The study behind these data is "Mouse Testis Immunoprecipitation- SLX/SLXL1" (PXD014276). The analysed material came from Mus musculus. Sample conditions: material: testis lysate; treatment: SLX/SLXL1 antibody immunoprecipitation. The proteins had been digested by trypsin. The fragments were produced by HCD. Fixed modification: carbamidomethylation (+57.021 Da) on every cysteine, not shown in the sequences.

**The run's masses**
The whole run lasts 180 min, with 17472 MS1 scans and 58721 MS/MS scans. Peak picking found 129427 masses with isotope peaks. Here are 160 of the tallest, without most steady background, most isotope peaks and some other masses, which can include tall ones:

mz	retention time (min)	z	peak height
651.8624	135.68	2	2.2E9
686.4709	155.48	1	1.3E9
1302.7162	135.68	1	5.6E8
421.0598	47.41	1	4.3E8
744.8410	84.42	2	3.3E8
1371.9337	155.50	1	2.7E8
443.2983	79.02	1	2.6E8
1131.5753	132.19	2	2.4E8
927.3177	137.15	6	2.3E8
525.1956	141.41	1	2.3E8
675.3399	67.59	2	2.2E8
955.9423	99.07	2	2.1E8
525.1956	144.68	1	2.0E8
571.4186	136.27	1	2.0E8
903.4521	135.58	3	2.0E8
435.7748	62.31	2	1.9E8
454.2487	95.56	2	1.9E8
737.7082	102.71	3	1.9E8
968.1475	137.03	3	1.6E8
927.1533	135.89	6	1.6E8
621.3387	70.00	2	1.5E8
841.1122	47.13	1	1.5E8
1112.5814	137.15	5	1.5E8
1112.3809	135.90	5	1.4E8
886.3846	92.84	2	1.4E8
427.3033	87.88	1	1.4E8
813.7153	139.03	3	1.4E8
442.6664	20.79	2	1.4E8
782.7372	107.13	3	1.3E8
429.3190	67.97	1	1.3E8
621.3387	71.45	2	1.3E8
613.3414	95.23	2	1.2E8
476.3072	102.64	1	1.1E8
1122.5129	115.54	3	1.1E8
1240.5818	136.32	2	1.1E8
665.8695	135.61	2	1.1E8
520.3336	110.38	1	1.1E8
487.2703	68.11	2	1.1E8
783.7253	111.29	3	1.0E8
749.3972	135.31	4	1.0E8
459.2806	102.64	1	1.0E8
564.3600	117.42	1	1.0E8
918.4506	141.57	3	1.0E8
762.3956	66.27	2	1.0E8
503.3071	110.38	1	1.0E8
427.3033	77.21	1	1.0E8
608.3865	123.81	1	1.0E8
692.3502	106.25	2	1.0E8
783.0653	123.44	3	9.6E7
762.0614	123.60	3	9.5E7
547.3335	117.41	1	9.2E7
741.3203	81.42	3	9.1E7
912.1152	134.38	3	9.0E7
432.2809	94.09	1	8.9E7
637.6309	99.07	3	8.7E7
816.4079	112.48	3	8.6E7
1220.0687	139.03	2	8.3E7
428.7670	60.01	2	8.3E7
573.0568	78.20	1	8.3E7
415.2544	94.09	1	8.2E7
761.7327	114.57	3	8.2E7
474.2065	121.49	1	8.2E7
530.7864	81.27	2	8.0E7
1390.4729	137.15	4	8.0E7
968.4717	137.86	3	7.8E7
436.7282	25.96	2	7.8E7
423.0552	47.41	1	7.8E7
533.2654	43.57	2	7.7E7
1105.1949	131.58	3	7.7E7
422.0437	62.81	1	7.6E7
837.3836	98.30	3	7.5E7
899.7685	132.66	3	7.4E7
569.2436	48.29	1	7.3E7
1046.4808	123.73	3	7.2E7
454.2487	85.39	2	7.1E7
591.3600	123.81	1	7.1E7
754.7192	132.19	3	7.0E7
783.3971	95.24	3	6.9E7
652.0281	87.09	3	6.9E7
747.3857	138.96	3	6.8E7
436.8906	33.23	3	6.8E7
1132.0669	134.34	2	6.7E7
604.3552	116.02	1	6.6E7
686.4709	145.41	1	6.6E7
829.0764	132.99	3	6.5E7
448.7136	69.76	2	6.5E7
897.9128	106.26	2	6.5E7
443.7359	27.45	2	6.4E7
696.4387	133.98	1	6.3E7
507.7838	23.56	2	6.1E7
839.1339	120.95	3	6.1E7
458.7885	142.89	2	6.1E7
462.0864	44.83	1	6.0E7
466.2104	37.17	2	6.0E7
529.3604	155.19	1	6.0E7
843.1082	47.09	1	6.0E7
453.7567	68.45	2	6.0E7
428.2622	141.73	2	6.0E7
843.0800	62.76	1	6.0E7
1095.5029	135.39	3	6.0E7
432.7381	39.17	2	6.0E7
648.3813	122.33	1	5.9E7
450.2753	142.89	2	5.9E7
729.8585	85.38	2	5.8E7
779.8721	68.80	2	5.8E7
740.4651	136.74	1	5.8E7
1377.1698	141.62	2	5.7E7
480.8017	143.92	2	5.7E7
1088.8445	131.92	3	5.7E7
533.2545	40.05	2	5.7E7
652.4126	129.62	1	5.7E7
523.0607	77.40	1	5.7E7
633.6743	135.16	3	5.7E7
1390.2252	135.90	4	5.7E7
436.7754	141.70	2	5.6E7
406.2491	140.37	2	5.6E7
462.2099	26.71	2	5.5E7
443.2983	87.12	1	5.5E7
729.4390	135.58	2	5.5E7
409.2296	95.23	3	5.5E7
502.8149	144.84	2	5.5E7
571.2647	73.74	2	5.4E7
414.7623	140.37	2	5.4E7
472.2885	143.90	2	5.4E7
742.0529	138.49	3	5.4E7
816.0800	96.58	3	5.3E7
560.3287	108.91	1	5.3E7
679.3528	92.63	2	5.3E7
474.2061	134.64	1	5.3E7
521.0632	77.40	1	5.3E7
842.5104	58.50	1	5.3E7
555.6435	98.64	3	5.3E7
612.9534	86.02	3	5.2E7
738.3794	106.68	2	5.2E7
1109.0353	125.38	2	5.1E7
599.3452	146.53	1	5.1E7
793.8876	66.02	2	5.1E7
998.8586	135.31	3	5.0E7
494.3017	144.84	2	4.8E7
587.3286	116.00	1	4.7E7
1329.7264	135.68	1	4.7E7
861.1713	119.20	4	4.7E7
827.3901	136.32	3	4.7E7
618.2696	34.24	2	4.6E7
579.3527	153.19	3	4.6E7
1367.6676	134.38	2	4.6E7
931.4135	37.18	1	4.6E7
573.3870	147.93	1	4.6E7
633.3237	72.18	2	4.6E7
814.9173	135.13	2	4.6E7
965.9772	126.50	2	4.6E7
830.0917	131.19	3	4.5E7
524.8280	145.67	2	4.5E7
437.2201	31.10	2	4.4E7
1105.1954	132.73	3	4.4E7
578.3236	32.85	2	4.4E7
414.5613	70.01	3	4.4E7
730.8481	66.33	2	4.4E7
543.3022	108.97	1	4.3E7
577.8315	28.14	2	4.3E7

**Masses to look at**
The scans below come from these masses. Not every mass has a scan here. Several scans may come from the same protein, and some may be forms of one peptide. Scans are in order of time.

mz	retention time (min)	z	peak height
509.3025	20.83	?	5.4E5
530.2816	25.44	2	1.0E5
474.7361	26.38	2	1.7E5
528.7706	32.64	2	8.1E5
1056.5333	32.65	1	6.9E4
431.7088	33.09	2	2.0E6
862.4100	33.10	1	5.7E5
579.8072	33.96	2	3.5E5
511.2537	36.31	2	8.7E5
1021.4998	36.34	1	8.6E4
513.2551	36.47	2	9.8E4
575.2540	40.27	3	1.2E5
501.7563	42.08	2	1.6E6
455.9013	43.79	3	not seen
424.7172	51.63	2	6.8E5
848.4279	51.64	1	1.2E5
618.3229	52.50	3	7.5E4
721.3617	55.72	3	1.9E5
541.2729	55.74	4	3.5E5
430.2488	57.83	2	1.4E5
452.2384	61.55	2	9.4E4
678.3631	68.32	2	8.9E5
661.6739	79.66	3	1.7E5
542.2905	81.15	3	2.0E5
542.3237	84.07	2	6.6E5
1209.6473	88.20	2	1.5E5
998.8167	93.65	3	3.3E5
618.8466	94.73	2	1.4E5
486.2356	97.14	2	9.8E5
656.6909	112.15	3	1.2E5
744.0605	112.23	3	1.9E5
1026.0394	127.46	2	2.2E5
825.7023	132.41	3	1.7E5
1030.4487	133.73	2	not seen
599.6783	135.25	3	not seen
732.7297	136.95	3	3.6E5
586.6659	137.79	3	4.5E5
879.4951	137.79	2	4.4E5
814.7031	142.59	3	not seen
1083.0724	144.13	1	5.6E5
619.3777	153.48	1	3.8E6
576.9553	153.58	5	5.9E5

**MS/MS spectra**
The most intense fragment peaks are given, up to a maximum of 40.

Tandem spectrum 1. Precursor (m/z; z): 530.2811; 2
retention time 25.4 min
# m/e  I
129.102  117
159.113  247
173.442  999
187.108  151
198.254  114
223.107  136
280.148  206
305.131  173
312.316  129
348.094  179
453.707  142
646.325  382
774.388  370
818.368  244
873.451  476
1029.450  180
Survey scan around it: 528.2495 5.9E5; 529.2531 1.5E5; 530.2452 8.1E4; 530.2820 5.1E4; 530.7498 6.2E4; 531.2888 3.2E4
Likeliest peptide: SVVQQQQSR, probable, 90%
From: E3 ubiquitin-protein ligase NRDP1 (Rnf41, Q8BH75)
Fragment ions: y7 = 873.451, y5 = 646.325, y6 = 774.388, a2 = 159.113, b2 = 187.108

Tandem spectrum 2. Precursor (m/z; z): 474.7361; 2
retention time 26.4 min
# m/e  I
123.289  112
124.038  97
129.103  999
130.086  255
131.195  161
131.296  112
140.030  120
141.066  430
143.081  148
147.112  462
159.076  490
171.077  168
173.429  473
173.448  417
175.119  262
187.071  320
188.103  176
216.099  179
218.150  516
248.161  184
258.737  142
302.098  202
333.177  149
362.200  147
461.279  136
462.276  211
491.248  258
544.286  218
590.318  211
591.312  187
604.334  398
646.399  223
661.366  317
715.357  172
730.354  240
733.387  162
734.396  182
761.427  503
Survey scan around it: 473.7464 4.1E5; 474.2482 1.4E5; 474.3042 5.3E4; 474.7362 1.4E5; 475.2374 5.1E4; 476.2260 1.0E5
Likeliest peptide: NTEIENTK, secure, 99%
From: Tax1-binding protein 1 homolog (Tax1bp1, Q3UKC1)
Fragment ions: y1-18 = 129.103, y1 = 147.112, y5 = 604.334, y4 = 491.248, y1-17 = 130.086, y2 = 248.161, b2 = 216.099, a2 = 188.103, y6-18 = 715.357, y6 = 733.387, y3 = 362.200

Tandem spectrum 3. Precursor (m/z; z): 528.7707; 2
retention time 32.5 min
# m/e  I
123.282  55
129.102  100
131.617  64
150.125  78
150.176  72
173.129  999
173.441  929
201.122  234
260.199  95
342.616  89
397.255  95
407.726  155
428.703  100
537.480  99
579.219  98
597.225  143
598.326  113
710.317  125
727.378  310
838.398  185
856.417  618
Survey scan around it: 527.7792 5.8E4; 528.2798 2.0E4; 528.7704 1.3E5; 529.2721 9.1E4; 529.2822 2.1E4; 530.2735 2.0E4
Likeliest peptide: SLEENSHLK, secure, 99%
From: Centrosomal protein of 72 kDa (Cep72, Q9D3R3)
Fragment ions: a2 = 173.129, y7 = 856.417, y6 = 727.378, b2 = 201.122, y7-18 = 838.398, y5 = 598.326, y1-18 = 129.102, y3 = 397.255, y2 = 260.199

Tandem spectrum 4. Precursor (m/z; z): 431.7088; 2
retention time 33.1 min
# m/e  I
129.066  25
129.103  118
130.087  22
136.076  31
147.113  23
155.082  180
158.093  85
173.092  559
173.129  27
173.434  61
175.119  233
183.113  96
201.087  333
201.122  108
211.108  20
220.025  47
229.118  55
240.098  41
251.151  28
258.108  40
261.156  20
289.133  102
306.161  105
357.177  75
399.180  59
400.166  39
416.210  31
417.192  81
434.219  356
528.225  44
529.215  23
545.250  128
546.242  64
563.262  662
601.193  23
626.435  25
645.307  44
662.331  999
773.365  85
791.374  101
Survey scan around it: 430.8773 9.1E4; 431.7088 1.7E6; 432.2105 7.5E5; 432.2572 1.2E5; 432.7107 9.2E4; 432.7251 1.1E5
Likeliest peptide: AEVEQMR, secure, 99%
From: Centrosomal protein of 72 kDa (Cep72, Q9D3R3)
Fragment ions: y5 = 662.331, y4 = 563.262, a2 = 173.092, y3 = 434.219, b2 = 201.087, y1 = 175.119, y4-18 = 545.250, internal EV-28 = 201.122, y2 = 306.161, y2-17 = 289.133, y6 = 791.374, y1-17 = 158.093, y6-18 = 773.365, y3-17 = 417.192, internal VEQ = 357.177, internal EV = 229.118, y5-17 = 645.307, internal EQ-18 = 240.098, internal EQ = 258.108, y3-18 = 416.210, internal EV-18 = 211.108

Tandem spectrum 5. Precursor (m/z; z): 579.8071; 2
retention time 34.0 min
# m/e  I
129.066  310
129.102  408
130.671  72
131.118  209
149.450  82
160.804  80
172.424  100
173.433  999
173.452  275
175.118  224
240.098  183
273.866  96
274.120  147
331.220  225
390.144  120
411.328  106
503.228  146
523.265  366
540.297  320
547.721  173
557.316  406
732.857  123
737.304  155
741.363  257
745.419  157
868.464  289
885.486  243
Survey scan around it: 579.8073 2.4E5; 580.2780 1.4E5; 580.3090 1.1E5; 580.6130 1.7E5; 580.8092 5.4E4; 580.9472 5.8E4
Likeliest peptide: LCSAAVPERR, secure, 99%
From: Centrosomal protein of 72 kDa (Cep72, Q9D3R3)
Fragment ions: y4 = 557.316, y9^2 = 523.265, y4-17 = 540.297, y8-17 = 868.464, y8 = 885.486, y2 = 331.220, y1 = 175.118, b2 = 274.120, b5 = 503.228, internal CSAA = 390.144

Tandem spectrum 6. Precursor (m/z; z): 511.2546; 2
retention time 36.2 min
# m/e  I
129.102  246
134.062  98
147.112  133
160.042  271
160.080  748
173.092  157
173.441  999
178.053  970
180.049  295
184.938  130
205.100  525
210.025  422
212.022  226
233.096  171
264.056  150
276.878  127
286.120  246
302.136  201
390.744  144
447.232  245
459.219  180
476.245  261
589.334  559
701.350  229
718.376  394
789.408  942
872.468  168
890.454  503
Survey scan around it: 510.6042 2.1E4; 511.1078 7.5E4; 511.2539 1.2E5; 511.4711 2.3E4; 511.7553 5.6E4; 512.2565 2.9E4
Likeliest peptide: MTAELNNTK, secure, 99%
From: Centrosomal protein of 72 kDa (Cep72, Q9D3R3)
Fragment ions: y7 = 789.408, y5 = 589.334, a2 = 205.100, y8 = 890.454, y6 = 718.376, y4 = 476.245, y1-18 = 129.102, b3-18 = 286.120, y6-17 = 701.350, internal TAE = 302.136, y4-17 = 459.219, b2 = 233.096, internal TA = 173.092, y1 = 147.112

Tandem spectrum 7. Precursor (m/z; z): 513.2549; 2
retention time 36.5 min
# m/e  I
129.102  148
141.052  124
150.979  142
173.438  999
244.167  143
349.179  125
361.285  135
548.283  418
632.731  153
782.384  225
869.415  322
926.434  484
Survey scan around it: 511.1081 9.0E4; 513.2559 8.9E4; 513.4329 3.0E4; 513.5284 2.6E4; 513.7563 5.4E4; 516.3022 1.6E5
Likeliest peptide: VGSSFSTGQR, probable, 90%
From: Heat shock protein beta-9 (Hspb9, Q9DAM3)
Fragment ions: y9 = 926.434, y5 = 548.283, y8 = 869.415, y7 = 782.384, a2 = 129.102

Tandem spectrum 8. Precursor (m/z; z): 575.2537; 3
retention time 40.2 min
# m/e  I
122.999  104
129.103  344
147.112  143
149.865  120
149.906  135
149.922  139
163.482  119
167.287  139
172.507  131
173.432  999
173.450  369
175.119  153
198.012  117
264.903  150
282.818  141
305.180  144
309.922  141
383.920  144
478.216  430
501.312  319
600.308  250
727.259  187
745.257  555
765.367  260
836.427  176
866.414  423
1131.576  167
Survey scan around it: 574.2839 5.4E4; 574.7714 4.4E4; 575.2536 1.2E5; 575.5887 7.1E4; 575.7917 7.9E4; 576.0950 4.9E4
Likeliest peptide: GSHSCSEITSTVSEDK, probable, 90%
From: Zinc finger B-box domain-containing protein 1 (Zbbx, Q0P5X5)
Fragment ions: b7 = 745.257, y4 = 478.216, y8 = 866.414, y1-18 = 129.103, y7 = 765.367, b7-18 = 727.259, y1 = 147.112

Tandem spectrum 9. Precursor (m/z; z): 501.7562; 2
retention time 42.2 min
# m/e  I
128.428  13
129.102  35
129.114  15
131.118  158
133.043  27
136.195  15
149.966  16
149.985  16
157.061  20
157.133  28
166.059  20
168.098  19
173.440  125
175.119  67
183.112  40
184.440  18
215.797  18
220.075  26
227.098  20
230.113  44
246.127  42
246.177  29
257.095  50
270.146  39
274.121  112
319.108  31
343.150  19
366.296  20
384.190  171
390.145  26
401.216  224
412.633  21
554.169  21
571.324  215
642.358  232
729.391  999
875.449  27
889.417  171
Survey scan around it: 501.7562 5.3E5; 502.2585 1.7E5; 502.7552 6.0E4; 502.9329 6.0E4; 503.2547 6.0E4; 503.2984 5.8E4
Against scan 5, the neutral mass is about 156.10 Da lighter. Shared peaks include that scan's b2 and y1. Moved by the same mass: scan 5's y4 to 401.216 (y3 here), y8 to 729.391 (y7 here).
Likeliest peptide: LCSAAVPER, secure, 99%
From: Centrosomal protein of 72 kDa (Cep72, Q9D3R3)
Fragment ions: y7 = 729.391, y6 = 642.358, y3 = 401.216, y5 = 571.324, y8 = 889.417, y3-17 = 384.190, b2 = 274.121, y1 = 175.119, internal SAA = 230.113, a2 = 246.127, internal CSA = 319.108, immonium C(cam) = 133.043, internal CSAA = 390.145, b3-18 = 343.150, immonium R = 129.114

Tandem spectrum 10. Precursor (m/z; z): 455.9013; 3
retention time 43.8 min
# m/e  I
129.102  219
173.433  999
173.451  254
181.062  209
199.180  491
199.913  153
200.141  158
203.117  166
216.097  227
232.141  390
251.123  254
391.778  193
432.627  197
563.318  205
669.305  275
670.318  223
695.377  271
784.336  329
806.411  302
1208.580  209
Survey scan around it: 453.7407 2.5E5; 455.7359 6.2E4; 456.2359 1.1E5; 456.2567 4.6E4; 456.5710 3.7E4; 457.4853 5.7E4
Likeliest peptide: LIQNLDANHDGR, probable, 90%
From: Protein S100-A16 (S100a16, Q9D708)
Fragment ions: a2 = 199.180, y2 = 232.141, y7 = 784.336, y6 = 669.305

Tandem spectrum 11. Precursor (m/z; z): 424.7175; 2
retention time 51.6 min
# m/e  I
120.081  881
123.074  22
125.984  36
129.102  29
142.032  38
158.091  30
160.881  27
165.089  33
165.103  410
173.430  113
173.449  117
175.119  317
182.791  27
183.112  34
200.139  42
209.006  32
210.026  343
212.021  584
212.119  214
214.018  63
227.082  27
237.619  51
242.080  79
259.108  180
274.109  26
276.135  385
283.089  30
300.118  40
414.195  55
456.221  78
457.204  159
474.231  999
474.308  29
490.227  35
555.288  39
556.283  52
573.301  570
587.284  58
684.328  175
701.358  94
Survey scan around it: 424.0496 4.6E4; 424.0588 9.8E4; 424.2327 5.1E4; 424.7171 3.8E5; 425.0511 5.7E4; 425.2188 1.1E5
Likeliest peptide: FQVPSDR, secure, 98%
From: Centrosomal protein of 72 kDa (Cep72, Q9D3R3)
Fragment ions: y4 = 474.231, immonium F = 120.081, y5 = 573.301, b2 = 276.135, y1 = 175.119, b2-17 = 259.108, y6-17 = 684.328, y4-17 = 457.204, y6 = 701.358, y4-18 = 456.221, y4^2 = 237.619, internal PSD = 300.118, y5-18 = 555.288, y1-17 = 158.091

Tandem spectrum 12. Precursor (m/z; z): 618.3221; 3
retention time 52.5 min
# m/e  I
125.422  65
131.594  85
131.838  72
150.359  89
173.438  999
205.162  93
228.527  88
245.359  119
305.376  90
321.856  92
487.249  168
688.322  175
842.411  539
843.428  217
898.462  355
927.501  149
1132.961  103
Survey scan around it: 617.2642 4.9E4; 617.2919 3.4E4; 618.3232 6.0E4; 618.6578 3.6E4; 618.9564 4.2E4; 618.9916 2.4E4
Likeliest peptide: SQRPSTANIPISNPDQK, probable, 90%
From: Zinc finger B-box domain-containing protein 1 (Zbbx, Q0P5X5)
Fragment ions: b8 = 842.411, y8 = 898.462, y6 = 688.322, y4 = 487.249

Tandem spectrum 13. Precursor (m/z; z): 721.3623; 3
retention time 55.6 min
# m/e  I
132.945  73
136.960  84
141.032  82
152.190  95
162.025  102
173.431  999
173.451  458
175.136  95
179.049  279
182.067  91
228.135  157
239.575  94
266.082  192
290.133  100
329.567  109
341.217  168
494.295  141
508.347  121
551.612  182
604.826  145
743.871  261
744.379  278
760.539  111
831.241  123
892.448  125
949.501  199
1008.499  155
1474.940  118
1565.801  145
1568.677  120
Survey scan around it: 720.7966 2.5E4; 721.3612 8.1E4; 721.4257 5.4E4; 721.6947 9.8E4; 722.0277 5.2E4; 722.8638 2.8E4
Likeliest peptide: VERPDSQTNKPPHPSLLSC, probable, 85%
From: ATPase family AAA domain-containing protein 3A (Atad3a, Q925I1)
Fragment ions: y1 = 179.049, b13^2+i = 744.379, b13^2 = 743.871, y2 = 266.082, y14 = 1565.801, b16^2 = 892.448

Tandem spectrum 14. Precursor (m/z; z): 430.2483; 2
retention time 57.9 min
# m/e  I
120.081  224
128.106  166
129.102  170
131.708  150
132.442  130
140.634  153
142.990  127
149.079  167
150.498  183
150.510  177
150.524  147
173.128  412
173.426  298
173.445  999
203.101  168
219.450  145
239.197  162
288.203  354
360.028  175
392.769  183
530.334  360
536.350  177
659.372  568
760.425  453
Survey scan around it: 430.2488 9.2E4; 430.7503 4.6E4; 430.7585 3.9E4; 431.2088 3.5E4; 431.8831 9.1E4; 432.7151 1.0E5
Likeliest peptide: VTEIELR, secure, 99%
From: Cleavage and polyadenylation specificity factor subunit 2 (Cpsf2, O35218)
Fragment ions: y5 = 659.372, y6 = 760.425, a2 = 173.128, y4 = 530.334, y2 = 288.203

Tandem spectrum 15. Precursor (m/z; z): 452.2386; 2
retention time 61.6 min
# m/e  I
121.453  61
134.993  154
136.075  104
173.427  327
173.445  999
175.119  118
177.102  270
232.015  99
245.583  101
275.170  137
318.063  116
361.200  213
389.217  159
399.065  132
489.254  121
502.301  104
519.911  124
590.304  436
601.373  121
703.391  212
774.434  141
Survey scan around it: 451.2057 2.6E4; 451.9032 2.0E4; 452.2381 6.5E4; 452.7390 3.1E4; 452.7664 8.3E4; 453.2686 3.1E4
Likeliest peptide: EALTQWR, secure, 99%
From: Zinc finger B-box domain-containing protein 1 (Zbbx, Q0P5X5)
Fragment ions: y4 = 590.304, y2 = 361.200, y5 = 703.391, y6 = 774.434, y3 = 489.254, y1 = 175.119

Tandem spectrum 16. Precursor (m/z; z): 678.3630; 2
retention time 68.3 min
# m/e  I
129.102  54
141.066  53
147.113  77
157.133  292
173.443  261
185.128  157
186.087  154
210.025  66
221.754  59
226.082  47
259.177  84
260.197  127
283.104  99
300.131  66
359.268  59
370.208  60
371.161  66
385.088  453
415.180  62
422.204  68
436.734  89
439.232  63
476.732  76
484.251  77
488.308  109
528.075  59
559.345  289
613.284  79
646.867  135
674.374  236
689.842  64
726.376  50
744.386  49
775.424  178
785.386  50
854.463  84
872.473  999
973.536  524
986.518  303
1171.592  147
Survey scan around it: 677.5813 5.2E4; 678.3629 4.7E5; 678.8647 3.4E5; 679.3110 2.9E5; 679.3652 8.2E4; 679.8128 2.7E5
Likeliest peptide: IAELEKTSAEHK, probable, 90%
From: E3 ubiquitin-protein ligase NRDP1 (Rnf41, Q8BH75)
Fragment ions: b8 = 872.473, a2 = 157.133, b2 = 185.128, y10 = 1171.592, b8^2 = 436.734, b8-18 = 854.463, y1 = 147.113, y4 = 484.251, y1-18 = 129.102

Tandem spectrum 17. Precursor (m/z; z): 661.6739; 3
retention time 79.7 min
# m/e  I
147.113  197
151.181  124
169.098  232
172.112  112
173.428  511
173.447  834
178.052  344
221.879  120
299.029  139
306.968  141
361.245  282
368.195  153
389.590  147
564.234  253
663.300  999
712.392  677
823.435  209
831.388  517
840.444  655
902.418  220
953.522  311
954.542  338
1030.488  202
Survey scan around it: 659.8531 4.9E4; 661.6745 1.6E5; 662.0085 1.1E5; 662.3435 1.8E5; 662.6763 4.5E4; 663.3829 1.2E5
Likeliest peptide: KCGSMVPAAQLQSTYTLK, secure, 99%
From: Tudor domain-containing protein 6 (Tdrd6, F2Z429)
Fragment ions: b6 = 663.300, y6 = 712.392, y7 = 840.444, b8 = 831.388, y8 = 953.522, y3 = 361.245, b5 = 564.234, internal PA = 169.098, b9 = 902.418, y7-17 = 823.435, b10 = 1030.488, y1 = 147.113, internal PAAQ = 368.195

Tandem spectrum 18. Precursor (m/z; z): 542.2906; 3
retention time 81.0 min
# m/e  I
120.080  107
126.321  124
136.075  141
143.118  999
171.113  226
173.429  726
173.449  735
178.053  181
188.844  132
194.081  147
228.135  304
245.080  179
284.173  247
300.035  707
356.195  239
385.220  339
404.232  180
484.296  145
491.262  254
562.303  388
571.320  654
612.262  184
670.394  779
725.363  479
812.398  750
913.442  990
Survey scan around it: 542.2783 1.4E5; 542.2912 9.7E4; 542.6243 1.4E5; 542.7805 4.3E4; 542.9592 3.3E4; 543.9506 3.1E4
Likeliest peptide: VQQLEEDIVSVTHK, secure, 99%
From: Tax1-binding protein 1 homolog (Tax1bp1, Q3UKC1)
Fragment ions: y6 = 670.394, y5 = 571.320, y3 = 385.220, b2 = 228.135, y2 = 284.173, b3 = 356.195, y4 = 484.296

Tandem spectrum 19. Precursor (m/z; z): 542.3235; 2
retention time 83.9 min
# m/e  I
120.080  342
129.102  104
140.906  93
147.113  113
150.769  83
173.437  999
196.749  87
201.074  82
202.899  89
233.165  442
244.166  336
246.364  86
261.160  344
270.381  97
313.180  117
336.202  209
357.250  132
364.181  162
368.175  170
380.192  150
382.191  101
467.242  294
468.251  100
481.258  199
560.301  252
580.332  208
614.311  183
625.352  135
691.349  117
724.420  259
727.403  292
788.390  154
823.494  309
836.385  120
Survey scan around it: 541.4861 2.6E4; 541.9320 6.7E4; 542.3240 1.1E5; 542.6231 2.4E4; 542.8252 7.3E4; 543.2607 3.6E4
Likeliest peptide: LFVVHMLPK, secure, 99%
From: Centrosomal protein of 72 kDa (Cep72, Q9D3R3)
Fragment ions: a2 = 233.165, b2 = 261.160, immonium F = 120.080, y2 = 244.166, y7 = 823.494, internal VVHM = 467.242, b6 = 727.403, y6 = 724.420, internal VVH = 336.202, internal VHML = 481.258, internal VHM = 368.175, y5 = 625.352, y3 = 357.250, y5^2 = 313.180, y1 = 147.113, y1-18 = 129.102, internal HML = 382.191

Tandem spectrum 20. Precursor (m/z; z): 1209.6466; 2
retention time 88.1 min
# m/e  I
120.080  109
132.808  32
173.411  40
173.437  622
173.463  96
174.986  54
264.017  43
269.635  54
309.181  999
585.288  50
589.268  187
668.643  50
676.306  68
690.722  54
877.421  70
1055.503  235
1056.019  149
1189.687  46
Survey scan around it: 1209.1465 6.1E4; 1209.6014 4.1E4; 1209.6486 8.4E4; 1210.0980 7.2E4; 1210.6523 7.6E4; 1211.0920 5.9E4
Likeliest peptide: unassigned

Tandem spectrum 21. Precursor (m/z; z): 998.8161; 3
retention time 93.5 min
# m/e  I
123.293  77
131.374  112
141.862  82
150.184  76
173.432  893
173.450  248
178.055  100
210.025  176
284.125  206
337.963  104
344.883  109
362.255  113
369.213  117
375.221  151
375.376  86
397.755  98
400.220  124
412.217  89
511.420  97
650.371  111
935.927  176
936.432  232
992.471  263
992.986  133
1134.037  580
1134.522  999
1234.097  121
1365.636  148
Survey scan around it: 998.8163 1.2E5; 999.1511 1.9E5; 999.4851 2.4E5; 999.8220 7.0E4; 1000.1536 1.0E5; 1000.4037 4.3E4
Likeliest peptide: LASGAQSIPADIPAHAEGPSSEEEGFAVEK, uncertain, 60%
From: Coordinator of PRMT5 and differentiation stimulator (Coprs, Q9CQ13), if the peptide is right
Fragment ions: y22^2 = 1134.037, y19^2 = 992.471, y18^2+i = 936.432, internal PAD = 284.125, y18^2 = 935.927, y3 = 375.221, y13 = 1365.636, b5 = 400.220, y24^2 = 1234.097, internal SIPA = 369.213

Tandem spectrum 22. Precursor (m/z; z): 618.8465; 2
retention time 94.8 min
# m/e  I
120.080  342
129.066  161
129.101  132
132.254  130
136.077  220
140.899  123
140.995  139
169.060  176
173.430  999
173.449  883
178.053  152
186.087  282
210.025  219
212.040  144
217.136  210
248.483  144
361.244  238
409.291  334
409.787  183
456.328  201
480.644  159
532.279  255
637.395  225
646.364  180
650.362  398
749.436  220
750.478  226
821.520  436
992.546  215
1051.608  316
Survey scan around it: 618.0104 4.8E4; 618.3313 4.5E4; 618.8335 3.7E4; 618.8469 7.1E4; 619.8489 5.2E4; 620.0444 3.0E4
Likeliest peptide: GQTEALYILTK, secure, 99%
From: BBSome complex member BBS5 (Bbs5, Q9CZQ9)
Fragment ions: y7 = 821.520, y9 = 1051.608, b2 = 186.087, y3 = 361.244, y6 = 750.478, y5 = 637.395, immonium Y = 136.077, b2-17 = 169.060, y1-18 = 129.101

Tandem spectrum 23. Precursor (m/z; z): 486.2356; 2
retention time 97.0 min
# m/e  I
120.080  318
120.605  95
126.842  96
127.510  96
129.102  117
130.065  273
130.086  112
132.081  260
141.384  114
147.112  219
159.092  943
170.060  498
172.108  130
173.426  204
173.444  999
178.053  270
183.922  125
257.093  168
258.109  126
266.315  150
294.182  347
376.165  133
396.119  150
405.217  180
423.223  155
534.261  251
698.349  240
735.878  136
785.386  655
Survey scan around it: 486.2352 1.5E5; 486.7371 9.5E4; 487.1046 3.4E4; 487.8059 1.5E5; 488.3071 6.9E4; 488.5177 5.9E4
Likeliest peptide: WSFQEFK, secure, 99%
From: Centrosomal protein of 72 kDa (Cep72, Q9D3R3)
Fragment ions: immonium W = 159.092, y6 = 785.386, y2 = 294.182, immonium F = 120.080, y4-17 = 534.261, y5 = 698.349, y1 = 147.112, y3-18 = 405.217, y3 = 423.223, internal QE = 258.109, y1-18 = 129.102, y1-17 = 130.086

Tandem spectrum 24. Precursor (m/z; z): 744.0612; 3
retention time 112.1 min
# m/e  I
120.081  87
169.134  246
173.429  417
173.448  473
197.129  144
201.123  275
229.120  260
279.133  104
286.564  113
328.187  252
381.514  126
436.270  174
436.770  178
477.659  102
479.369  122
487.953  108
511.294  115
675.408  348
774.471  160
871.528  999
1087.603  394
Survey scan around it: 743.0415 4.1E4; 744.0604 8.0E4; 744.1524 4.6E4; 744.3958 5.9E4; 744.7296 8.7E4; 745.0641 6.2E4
Likeliest peptide: not identified

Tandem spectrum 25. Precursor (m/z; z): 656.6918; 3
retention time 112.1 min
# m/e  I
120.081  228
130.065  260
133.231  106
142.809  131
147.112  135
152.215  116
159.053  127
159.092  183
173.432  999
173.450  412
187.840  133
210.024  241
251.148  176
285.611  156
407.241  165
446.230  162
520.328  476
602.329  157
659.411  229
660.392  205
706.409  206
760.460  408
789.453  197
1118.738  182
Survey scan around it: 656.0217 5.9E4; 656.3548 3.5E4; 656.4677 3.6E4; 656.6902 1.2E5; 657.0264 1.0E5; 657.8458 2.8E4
Likeliest peptide: HLVGLWTADNTTATNLLK, probable, 90%
From: DnaJ heat shock protein family (Hsp40) member C13 (Dnajc13, D4AFX7)
Fragment ions: b5 = 520.328, y7 = 760.460, y6 = 659.411, b6 = 706.409, b7-18 = 789.453, immonium W = 159.092, b2 = 251.148, b4 = 407.241, y1 = 147.112

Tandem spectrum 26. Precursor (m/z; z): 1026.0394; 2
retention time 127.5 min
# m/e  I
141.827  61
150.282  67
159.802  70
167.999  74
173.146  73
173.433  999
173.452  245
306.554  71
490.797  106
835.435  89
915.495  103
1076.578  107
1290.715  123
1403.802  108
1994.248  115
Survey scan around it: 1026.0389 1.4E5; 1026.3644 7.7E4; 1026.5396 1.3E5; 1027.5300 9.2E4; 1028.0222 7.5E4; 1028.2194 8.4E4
Likeliest peptide: TADTSTALTLQITGLQASMK, uncertain, 60%
From: Centrosomal protein of 72 kDa (Cep72, Q9D3R3), if the peptide is right
Fragment ions: y12 = 1290.715, y13 = 1403.802, y10 = 1076.578, y8 = 835.435

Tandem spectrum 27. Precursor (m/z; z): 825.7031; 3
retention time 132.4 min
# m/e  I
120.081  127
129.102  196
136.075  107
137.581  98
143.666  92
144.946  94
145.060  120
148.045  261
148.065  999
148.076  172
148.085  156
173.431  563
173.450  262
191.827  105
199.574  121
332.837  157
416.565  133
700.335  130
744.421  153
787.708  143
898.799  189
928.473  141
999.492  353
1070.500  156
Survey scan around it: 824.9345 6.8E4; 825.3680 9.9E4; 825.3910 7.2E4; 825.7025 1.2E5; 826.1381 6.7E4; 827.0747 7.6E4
Likeliest peptide: unassigned

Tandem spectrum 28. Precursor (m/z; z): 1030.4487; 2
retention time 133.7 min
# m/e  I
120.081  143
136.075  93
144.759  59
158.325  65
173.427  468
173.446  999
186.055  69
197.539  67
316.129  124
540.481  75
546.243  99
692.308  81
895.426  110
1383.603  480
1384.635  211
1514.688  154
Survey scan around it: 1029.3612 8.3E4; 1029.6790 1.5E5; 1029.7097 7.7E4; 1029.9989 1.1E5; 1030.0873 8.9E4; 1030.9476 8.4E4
Likeliest peptide: VMWEMPFDEEASAQSFR, uncertain, 60%
From: Zinc finger B-box domain-containing protein 1 (Zbbx, Q0P5X5), if the peptide is right
Fragment ions: y12 = 1383.603, y13 = 1514.688, immonium F = 120.081, y8 = 895.426, b4 = 546.243, y12^2 = 692.308

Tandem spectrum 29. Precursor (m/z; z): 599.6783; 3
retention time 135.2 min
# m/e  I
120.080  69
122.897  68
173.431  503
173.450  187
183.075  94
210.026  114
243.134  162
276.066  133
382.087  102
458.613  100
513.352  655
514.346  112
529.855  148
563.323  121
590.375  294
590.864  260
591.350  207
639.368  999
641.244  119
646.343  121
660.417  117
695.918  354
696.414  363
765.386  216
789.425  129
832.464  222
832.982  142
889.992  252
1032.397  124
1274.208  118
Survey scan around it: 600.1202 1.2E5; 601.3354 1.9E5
Likeliest peptide: unidentified

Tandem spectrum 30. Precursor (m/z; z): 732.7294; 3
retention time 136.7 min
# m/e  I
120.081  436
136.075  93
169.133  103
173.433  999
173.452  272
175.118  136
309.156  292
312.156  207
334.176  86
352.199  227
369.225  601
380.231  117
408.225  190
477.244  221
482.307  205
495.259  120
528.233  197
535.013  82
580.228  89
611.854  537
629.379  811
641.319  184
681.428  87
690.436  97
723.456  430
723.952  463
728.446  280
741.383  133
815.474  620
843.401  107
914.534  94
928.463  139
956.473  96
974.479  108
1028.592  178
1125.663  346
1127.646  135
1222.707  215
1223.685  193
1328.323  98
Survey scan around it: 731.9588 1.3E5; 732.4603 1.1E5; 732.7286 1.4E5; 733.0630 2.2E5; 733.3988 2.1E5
Likeliest peptide: VSFPVDSELPPNVSVFIPPR, secure, 99%
Fragment ions: y5 = 629.379, y7 = 815.474, y3 = 369.225, y11^2 = 611.854, immonium F = 120.081, y10 = 1125.663, internal PPN = 309.156, y6 = 728.446, y3-17 = 352.199, y11 = 1222.707, internal PVD = 312.156, y4 = 482.307, internal PVDSE = 528.233, internal PPNV = 408.225, internal PVDSEL = 641.319, y9 = 1028.592, y1 = 175.118, internal PPNVS = 495.259, b9 = 974.479, b8-18 = 843.401, b9-18 = 956.473, y8 = 914.534, b3 = 334.176

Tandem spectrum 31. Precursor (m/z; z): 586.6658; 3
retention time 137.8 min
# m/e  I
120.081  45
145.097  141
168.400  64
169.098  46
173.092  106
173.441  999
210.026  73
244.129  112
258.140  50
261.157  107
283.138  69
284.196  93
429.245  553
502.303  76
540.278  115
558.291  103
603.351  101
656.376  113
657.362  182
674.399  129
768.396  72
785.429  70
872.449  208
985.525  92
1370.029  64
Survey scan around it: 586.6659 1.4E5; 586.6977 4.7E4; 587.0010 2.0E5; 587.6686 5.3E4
Likeliest peptide: TAAFVLAVLSQVEPANK, secure, 99%
From: RNA helicase (Ddx19b, Q8BZY3)
Fragment ions: y4 = 429.245, y8 = 872.449, y6 = 657.362, a2 = 145.097, b7 = 674.399, y5-18 = 540.278, b7-18 = 656.376, b3 = 244.129, y2 = 261.157, b2 = 173.092, y5 = 558.291, b6 = 603.351, internal VLA = 284.196, y9 = 985.525, y7-17 = 768.396, y7 = 785.429, internal PAN = 283.138, internal PA = 169.098, immonium F = 120.081

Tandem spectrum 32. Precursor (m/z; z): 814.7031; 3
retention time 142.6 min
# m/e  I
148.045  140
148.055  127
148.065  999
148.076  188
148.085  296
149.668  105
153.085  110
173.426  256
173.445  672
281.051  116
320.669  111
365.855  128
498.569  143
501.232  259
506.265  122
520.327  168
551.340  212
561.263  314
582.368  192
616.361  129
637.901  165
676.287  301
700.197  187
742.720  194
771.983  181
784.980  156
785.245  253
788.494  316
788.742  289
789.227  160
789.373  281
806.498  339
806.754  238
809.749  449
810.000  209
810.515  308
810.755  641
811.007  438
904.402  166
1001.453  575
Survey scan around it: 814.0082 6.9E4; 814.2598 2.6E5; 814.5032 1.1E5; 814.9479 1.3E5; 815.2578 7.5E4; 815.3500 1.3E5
Likeliest peptide: unidentified

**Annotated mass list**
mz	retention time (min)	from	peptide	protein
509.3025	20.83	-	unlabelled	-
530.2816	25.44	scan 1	SVVQQQQSR	Rnf41
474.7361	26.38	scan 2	NTEIENTK	Tax1bp1
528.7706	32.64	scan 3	SLEENSHLK	Cep72
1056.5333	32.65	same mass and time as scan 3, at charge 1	SLEENSHLK	Cep72
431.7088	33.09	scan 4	AEVEQMR	Cep72
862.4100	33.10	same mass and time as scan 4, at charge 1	AEVEQMR	Cep72
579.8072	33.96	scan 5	LCSAAVPERR	Cep72
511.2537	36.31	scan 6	MTAELNNTK	Cep72
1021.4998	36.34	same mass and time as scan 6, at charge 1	MTAELNNTK	Cep72
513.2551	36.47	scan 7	VGSSFSTGQR	Hspb9
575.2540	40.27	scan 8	GSHSCSEITSTVSEDK	Zbbx
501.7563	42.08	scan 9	LCSAAVPER	Cep72
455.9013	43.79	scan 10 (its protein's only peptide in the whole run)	LIQNLDANHDGR	S100a16 (rests on one peptide)
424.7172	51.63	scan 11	FQVPSDR	Cep72
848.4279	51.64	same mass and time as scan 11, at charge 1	FQVPSDR	Cep72
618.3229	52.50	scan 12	SQRPSTANIPISNPDQK	Zbbx
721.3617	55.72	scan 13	VERPDSQTNKPPHPSLLSC	Atad3a
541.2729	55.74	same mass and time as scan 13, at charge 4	VERPDSQTNKPPHPSLLSC	Atad3a
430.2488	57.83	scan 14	VTEIELR	Cpsf2
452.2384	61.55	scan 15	EALTQWR	Zbbx
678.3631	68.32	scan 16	IAELEKTSAEHK	Rnf41
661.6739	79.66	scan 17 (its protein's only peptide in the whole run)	KCGSMVPAAQLQSTYTLK	Tdrd6 (rests on one peptide)
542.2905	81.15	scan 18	VQQLEEDIVSVTHK	Tax1bp1
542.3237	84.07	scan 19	LFVVHMLPK	Cep72
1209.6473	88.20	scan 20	unlabelled	-
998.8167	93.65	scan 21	LASGAQSIPADIPAHAEGPSSEEEGFAVEK (uncertain)	Coprs, if the peptide is right
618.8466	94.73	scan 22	GQTEALYILTK	Bbs5
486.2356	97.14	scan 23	WSFQEFK	Cep72
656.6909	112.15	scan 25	HLVGLWTADNTTATNLLK	Dnajc13
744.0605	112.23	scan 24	unlabelled	-
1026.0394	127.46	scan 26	TADTSTALTLQITGLQASMK (uncertain)	Cep72, if the peptide is right
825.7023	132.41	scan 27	unlabelled	-
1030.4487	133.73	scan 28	VMWEMPFDEEASAQSFR (uncertain)	Zbbx, if the peptide is right
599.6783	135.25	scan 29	unlabelled	-
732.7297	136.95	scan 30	VSFPVDSELPPNVSVFIPPR	-
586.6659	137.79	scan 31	TAAFVLAVLSQVEPANK	Ddx19b
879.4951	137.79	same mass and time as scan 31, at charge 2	TAAFVLAVLSQVEPANK	Ddx19b
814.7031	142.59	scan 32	unlabelled	-
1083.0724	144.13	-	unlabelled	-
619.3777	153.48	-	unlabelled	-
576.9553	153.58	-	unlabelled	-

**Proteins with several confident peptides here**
- Scans 1 and 16: 2 peptides of E3 ubiquitin-protein ligase NRDP1 (Rnf41, Q8BH75). These scans cover residues 140-160 of its 317 residues.
- Scans 2 and 18: 2 peptides of Tax1-binding protein 1 homolog (Tax1bp1, Q3UKC1). These scans cover residues 231-244 and 289-296 of its 814 residues.
- Scans 3, 4, 5, 6, 9, 11, 19 and 23: 8 peptides of Centrosomal protein of 72 kDa (Cep72, Q9D3R3). These scans cover residues 121-129, 340-346, 405-414, 501-509, 522-530 and 614-627 of its 646 residues. Scan 26 may belong here too.
- Scans 8, 12 and 15: 3 peptides of Zinc finger B-box domain-containing protein 1 (Zbbx, Q0P5X5). These scans cover residues 143-149, 492-507 and 547-563 of its 716 residues. Scan 28 may belong here too.